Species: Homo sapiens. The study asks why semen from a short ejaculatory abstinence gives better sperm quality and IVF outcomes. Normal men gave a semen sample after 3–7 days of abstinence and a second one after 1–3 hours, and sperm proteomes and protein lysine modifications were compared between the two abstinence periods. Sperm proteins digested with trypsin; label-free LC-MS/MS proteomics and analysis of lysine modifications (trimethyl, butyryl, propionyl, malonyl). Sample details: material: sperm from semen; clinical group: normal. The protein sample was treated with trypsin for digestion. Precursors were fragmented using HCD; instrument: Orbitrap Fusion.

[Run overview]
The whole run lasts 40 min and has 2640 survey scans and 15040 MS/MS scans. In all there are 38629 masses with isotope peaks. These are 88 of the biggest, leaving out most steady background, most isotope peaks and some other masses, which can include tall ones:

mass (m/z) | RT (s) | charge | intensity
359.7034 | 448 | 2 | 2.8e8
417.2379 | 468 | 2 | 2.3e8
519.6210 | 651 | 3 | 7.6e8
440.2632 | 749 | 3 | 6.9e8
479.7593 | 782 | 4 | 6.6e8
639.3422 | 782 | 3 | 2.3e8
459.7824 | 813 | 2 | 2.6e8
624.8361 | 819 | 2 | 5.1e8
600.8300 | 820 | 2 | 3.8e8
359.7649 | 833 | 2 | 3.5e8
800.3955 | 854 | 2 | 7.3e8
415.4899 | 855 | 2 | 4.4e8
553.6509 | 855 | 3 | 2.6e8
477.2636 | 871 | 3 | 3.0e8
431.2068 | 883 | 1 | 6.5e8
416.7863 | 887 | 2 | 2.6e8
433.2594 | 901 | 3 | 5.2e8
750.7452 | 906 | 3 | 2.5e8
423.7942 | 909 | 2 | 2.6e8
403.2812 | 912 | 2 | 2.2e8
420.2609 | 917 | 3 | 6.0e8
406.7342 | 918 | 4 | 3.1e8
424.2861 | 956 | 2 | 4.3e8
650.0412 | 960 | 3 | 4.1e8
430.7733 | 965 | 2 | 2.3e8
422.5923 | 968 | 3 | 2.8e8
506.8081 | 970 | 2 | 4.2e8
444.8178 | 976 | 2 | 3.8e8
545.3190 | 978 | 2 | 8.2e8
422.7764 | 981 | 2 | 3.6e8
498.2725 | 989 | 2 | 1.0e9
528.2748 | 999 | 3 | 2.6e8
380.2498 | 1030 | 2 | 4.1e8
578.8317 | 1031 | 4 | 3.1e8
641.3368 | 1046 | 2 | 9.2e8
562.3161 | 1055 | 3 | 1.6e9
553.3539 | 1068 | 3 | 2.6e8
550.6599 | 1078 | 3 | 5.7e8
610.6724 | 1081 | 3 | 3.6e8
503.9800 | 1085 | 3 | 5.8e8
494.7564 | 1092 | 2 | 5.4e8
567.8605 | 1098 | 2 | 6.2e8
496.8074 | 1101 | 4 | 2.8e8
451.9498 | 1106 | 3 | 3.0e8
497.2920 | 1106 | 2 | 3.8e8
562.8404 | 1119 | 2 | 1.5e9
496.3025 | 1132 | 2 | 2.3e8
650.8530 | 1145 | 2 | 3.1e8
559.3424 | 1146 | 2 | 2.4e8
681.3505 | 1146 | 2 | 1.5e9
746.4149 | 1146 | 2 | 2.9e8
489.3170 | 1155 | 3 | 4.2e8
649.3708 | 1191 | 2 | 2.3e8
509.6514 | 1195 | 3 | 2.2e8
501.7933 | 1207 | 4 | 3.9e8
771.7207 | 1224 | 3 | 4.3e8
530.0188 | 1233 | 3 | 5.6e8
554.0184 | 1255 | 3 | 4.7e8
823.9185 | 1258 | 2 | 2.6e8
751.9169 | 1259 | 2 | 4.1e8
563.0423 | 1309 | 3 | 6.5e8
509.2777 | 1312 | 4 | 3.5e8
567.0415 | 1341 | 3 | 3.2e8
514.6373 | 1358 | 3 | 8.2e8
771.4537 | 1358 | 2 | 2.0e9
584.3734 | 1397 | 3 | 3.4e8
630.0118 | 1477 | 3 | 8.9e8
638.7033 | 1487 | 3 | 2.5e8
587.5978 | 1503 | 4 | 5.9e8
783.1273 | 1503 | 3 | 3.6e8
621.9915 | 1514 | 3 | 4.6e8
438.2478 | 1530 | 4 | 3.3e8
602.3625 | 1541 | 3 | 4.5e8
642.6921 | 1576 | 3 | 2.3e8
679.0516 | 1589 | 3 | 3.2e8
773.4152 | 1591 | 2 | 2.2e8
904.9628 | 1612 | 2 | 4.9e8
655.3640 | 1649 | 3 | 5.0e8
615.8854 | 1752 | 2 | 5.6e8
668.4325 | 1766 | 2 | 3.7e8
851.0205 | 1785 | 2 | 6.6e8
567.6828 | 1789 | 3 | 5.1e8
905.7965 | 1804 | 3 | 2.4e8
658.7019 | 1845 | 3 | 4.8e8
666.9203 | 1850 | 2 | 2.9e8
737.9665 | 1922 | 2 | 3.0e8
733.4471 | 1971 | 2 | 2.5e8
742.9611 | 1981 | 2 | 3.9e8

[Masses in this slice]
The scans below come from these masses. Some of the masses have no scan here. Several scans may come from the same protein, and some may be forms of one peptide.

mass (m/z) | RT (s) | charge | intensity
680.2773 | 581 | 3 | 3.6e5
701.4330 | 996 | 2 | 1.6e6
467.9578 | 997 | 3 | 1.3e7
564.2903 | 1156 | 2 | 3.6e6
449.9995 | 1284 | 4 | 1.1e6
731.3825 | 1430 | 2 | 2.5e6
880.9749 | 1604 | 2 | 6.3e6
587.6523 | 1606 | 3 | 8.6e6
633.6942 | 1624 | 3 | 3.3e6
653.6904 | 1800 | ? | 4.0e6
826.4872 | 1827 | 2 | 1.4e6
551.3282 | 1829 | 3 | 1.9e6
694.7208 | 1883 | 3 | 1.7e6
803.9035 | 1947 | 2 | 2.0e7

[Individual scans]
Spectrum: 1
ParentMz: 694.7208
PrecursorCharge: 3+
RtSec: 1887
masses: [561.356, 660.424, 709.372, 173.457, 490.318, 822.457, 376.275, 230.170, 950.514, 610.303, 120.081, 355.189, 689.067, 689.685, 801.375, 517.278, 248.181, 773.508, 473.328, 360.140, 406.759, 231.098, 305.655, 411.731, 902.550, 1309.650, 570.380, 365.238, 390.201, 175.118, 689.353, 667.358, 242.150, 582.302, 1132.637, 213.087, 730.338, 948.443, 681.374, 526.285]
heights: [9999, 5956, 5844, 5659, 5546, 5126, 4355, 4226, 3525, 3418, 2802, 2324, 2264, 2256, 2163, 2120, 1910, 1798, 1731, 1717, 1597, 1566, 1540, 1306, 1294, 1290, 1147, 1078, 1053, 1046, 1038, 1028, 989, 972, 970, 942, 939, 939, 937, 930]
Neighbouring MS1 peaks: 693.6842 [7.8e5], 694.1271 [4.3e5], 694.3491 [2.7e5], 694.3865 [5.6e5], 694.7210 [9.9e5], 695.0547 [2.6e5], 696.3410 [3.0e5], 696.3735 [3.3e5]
What it could be: none found

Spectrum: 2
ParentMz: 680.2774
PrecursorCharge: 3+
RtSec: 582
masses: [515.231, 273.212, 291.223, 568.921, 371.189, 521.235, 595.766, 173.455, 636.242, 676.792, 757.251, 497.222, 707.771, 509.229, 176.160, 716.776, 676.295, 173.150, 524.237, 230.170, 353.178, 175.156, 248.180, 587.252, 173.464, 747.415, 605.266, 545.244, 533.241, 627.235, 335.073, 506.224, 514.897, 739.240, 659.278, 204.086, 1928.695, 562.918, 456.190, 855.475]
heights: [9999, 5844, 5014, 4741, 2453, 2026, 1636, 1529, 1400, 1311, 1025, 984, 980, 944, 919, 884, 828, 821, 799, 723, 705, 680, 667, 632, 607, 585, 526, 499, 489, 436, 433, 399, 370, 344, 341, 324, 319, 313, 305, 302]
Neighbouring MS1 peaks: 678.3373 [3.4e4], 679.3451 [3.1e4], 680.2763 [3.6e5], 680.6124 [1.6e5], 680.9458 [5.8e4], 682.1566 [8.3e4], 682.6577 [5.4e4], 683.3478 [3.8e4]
What it could be: unidentified

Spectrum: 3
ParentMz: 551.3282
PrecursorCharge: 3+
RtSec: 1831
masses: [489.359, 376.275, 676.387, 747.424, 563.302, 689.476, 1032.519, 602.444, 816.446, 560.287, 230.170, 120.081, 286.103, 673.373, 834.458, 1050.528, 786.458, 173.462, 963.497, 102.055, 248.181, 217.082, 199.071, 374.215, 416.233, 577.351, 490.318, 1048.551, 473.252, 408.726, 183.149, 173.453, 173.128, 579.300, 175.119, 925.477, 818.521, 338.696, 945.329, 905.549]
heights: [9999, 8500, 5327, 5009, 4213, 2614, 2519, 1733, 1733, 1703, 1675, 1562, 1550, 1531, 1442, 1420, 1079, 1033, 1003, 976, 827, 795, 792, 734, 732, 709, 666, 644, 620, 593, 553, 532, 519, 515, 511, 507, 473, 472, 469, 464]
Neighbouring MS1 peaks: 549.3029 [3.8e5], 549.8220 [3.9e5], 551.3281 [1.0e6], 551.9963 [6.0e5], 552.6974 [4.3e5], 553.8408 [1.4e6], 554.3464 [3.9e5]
What it could be:
1) [TMT6plex]-DAFLASESLIK[TMT6plex] - 99%
From: Large ribosomal subunit protein uL1 (RPL10A, P62906)
Ion assignments:
E immonium: 102.055
F immonium: 120.081
internal SE-H2O: 199.071
internal SE: 217.082
whole tag: 230.170
y1+: 376.275
b2+: 416.233
y2+: 489.359
b3+: 563.302
y3+: 602.444
b4+: 676.387
y4+: 689.476
b5+: 747.424
b6-H2O+: 816.446
y5+: 818.521
b6+: 834.458
y6+: 905.549
b7+: 963.497
b8-H2O+: 1032.519
b8+: 1050.528

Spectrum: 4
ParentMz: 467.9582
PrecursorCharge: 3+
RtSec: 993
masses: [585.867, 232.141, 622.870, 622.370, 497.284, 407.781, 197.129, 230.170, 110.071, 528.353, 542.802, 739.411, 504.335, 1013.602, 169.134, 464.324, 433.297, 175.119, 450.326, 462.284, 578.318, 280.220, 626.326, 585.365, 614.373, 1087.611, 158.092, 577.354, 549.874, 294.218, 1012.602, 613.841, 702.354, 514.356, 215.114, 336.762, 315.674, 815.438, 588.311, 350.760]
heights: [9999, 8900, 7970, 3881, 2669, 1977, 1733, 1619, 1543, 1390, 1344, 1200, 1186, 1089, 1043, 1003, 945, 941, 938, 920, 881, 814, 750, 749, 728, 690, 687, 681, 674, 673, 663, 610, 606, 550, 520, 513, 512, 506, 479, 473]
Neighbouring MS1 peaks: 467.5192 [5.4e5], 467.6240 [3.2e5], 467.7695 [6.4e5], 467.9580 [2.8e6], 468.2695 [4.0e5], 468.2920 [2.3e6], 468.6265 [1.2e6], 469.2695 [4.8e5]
What it could be:
1) [TMT6plex]-K[TMT6plex]LNLQDGR - 99%
From: TBC1 domain family member 4 (TBC1D4, O60343)
Ion assignments:
y1-NH3+: 158.092
y1+: 175.119
y2-NH3+: 215.114
whole tag: 230.170
y2+: 232.141
b1++: 294.218
b2++: 350.760
b3++: 407.781
precursor-NH3+++: 462.284
b4++: 464.324
b5++: 528.353
b6-NH3++: 577.354
b6++: 585.867
y5+: 588.311
b7++: 614.373
y6+: 702.354
y7+: 815.438

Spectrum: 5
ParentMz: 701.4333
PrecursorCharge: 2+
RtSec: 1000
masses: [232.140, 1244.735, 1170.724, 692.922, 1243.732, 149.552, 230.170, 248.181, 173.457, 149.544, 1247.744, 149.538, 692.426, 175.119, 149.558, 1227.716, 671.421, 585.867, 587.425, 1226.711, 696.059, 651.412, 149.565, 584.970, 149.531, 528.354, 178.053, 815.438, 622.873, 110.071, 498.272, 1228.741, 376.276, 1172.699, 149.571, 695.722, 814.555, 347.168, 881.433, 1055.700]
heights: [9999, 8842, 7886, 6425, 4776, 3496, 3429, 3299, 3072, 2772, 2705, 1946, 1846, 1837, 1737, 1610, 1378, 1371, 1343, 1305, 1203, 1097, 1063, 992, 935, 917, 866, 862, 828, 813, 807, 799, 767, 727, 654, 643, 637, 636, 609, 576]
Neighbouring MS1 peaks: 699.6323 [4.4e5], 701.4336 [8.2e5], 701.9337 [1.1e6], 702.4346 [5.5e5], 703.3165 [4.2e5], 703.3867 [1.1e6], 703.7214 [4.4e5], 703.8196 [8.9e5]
Same neutral mass as scan 4, in a different charge state and at about the same time. The peaks in common include scan 4's b5++, b6++, y1+, y2+ and y7+.
What it could be:
1) [TMT6plex]-K[TMT6plex]LNLQDGR - 95%
From: TBC1 domain family member 4 (TBC1D4, O60343)
Ion assignments:
y1+: 175.119
whole tag: 230.170
y2+: 232.140
y3+: 347.168
b5++: 528.354
b6++: 585.867
b1+: 587.425
precursor-H2O++: 692.426
precursor-NH3++: 692.922
b3+: 814.555
y7+: 815.438
b5+: 1055.700
b6+: 1170.724

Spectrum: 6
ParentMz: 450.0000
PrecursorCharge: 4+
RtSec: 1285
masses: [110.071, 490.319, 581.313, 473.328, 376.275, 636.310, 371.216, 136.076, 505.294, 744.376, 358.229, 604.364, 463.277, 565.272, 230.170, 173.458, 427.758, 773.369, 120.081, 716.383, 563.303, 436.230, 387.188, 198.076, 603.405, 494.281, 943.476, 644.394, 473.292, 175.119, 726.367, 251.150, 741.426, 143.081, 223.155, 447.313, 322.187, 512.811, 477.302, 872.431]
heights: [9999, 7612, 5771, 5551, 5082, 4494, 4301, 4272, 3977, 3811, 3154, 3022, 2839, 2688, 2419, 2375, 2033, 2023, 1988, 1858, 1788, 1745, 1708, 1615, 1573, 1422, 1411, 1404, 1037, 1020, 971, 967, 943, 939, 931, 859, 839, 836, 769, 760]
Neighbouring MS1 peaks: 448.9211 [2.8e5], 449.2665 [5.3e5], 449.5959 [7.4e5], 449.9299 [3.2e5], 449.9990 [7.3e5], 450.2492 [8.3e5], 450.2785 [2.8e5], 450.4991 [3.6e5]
What it could be:
1) [TMT6plex]-QFVHLAVHAENFR - 99%
From: TBC1 domain family member 24 (TBC1D24, Q9ULP9)
Ion assignments:
H immonium: 110.071
F immonium: 120.081
y1+: 175.119
internal HL-CO: 223.155
whole tag: 230.170
internal HL: 251.150
y2+: 322.187
b1+: 358.229
b4++: 371.216
y6++: 387.188
b5++: 427.758
y3+: 436.230
b6++: 463.277
a2+: 477.302
b2+: 505.294
b7++: 512.811
y4+: 565.272
b3+: 604.364
y5+: 636.310
b4+: 741.426
y6+: 773.369
y7+: 872.431
y8+: 943.476

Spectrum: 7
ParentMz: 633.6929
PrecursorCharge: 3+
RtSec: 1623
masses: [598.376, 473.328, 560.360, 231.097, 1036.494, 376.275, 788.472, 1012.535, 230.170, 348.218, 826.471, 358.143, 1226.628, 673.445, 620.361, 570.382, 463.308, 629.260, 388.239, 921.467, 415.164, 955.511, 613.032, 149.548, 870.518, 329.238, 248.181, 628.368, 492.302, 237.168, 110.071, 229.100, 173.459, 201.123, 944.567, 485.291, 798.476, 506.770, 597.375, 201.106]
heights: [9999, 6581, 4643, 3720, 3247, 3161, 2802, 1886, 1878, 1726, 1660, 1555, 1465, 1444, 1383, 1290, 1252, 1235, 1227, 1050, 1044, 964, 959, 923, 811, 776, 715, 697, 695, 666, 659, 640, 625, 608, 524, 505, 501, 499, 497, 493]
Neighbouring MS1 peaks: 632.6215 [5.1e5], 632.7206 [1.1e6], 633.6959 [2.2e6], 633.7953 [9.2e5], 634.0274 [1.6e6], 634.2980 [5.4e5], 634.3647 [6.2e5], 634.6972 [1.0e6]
What it could be:
1) [TMT6plex]-SAPLPMEGVDISPK[TMT6plex] - 99%
From: Peptidyl-prolyl cis-trans isomerase FKBP4 (FKBP4, Q02790)
Ion assignments:
internal PM-CO: 201.106
internal IS: 201.123
internal PM: 229.100
whole tag: 230.170
y2++: 237.168
internal PME: 358.143
y1+: 376.275
b2+: 388.239
internal PMEG: 415.164
y2+: 473.328
b3+: 485.291
y3+: 560.360
a4+: 570.382
b4+: 598.376
internal PMEGVD: 629.260
y4+: 673.445
y5+: 788.472
a6+: 798.476
b6+: 826.471
y6-NH3+: 870.518
y7+: 944.567
b7+: 955.511
b8+: 1012.535
b10+: 1226.628

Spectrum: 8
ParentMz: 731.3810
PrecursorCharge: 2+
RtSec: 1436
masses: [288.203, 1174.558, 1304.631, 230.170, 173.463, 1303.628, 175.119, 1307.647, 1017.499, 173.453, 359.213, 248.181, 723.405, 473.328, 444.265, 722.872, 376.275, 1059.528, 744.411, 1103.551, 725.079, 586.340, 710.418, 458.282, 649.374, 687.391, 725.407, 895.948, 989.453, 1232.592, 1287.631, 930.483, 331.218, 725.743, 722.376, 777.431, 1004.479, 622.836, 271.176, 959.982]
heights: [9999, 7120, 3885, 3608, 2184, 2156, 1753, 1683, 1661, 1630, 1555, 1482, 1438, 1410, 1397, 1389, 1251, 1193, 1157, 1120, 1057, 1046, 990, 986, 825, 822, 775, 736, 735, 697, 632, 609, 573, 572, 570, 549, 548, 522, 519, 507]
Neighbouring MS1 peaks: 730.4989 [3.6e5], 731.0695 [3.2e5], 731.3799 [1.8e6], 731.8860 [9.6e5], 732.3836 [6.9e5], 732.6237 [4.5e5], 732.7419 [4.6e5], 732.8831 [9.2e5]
What it could be:
1) [TMT6plex]-EVQTGWEDLR - 99%
From: Spectrin beta chain, non-erythrocytic 2 (SPTBN2, O15020)
Ion assignments:
y1+: 175.119
whole tag: 230.170
y2-NH3+: 271.176
y2+: 288.203
a1+: 331.218
b1+: 359.213
b2+: 458.282
b3+: 586.340
b4+: 687.391
precursor-H2O++: 722.376
precursor-NH3++: 722.872
b5+: 744.411
b6+: 930.483
y8+: 1004.479
b7+: 1059.528
y9+: 1103.551
b8+: 1174.558
b9+: 1287.631

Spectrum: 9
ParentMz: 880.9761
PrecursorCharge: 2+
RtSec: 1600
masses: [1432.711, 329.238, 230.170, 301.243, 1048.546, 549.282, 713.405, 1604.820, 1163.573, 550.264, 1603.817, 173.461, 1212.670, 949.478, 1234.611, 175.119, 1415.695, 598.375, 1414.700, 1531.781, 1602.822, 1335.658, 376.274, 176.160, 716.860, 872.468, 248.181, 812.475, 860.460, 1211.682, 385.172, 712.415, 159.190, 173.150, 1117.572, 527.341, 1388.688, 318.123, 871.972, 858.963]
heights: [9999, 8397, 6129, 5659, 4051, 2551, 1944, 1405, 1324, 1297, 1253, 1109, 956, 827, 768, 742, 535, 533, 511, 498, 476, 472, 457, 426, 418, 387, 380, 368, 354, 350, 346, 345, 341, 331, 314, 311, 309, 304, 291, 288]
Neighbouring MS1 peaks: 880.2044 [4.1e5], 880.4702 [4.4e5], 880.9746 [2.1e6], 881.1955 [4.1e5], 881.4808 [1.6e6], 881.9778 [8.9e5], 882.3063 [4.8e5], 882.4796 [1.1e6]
What it could be:
1) [TMT6plex]-VPTAN[Deamidated]VSVVDLTC[Carbamidomethyl]R - 99%
From: Glyceraldehyde-3-phosphate dehydrogenase (GAPDH, P04406)
Ion assignments:
y1+: 175.119
whole tag: 230.170
a1+: 301.243
y2-NH3+: 318.123
b1+: 329.238
internal PTAN[Deamidated]: 385.172
b3+: 527.341
y4+: 549.282
b4+: 598.375
b5+: 713.405
y13++: 716.860
b6+: 812.475
precursor-H2O++: 871.972
precursor-NH3++: 872.468
y8+: 949.478
y9+: 1048.546
y10+: 1163.573
b10+: 1212.670
y11+: 1234.611
y12+: 1335.658
y13-H2O+: 1414.700
y13-NH3+: 1415.695
y13+: 1432.711

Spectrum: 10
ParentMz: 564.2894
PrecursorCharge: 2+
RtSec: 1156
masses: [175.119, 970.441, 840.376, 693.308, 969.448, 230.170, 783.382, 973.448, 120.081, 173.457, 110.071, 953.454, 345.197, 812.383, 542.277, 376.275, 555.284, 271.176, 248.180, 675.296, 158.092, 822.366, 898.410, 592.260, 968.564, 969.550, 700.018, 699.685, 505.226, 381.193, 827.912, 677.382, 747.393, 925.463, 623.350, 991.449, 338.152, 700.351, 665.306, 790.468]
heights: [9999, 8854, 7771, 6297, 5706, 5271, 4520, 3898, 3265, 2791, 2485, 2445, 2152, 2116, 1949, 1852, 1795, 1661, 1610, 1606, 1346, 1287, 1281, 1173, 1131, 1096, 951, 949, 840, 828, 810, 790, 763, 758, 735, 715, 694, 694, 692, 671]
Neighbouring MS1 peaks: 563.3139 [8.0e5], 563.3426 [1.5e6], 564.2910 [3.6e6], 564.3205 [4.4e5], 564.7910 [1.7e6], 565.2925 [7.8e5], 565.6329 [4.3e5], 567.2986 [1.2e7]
What it could be:
1) [TMT6plex]-DC[Carbamidomethyl]STFLR - 99%
From: DNA-directed RNA polymerase II subunit RPB2 (POLR2B, P30876)
Ion assignments:
F immonium: 120.081
y1-NH3+: 158.092
y1+: 175.119
whole tag: 230.170
y2-NH3+: 271.176
b1+: 345.197
b2+: 505.226
precursor-H2O++: 555.284
b3+: 592.260
y5+: 623.350
b4-H2O+: 675.296
b4+: 693.308
y6+: 783.382
a5+: 812.383
b5-H2O+: 822.366
b5+: 840.376
a6+: 925.463
b6+: 953.454

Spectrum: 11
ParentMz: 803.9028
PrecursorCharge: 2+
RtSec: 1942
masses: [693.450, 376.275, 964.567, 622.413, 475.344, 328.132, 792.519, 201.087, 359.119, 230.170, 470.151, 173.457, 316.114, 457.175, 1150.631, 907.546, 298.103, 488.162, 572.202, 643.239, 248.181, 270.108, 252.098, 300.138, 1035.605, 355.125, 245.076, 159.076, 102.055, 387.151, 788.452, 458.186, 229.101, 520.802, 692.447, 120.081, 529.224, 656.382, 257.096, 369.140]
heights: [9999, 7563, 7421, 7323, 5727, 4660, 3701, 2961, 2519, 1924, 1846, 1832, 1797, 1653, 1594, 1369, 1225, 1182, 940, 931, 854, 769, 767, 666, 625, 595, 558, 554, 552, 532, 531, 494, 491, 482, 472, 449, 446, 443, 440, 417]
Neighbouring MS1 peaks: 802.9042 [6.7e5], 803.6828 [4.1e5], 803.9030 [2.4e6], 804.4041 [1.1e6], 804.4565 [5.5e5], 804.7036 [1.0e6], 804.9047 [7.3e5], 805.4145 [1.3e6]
What it could be: unidentified

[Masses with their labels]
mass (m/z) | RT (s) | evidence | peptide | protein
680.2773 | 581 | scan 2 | no label | -
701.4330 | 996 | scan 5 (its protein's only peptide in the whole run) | [TMT6plex]-K[TMT6plex]LNLQDGR | TBC1D4 (rests on one peptide)
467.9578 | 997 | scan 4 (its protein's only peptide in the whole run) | [TMT6plex]-K[TMT6plex]LNLQDGR | TBC1D4 (rests on one peptide)
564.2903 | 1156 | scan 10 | [TMT6plex]-DC[Carbamidomethyl]STFLR | POLR2B
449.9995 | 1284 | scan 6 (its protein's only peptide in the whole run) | [TMT6plex]-QFVHLAVHAENFR | TBC1D24 (rests on one peptide)
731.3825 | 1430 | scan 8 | [TMT6plex]-EVQTGWEDLR | SPTBN2
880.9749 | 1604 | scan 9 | [TMT6plex]-VPTAN[Deamidated]VSVVDLTC[Carbamidomethyl]R | GAPDH
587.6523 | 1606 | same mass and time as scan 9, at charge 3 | [TMT6plex]-VPTAN[Deamidated]VSVVDLTC[Carbamidomethyl]R | GAPDH
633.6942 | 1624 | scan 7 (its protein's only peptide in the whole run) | [TMT6plex]-SAPLPMEGVDISPK[TMT6plex] | FKBP4 (rests on one peptide)
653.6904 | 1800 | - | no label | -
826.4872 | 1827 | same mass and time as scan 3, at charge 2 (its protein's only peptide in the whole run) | [TMT6plex]-DAFLASESLIK[TMT6plex] | RPL10A (rests on one peptide)
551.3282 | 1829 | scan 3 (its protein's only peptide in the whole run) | [TMT6plex]-DAFLASESLIK[TMT6plex] | RPL10A (rests on one peptide)
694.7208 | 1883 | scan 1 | no label | -
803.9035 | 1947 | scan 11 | no label | -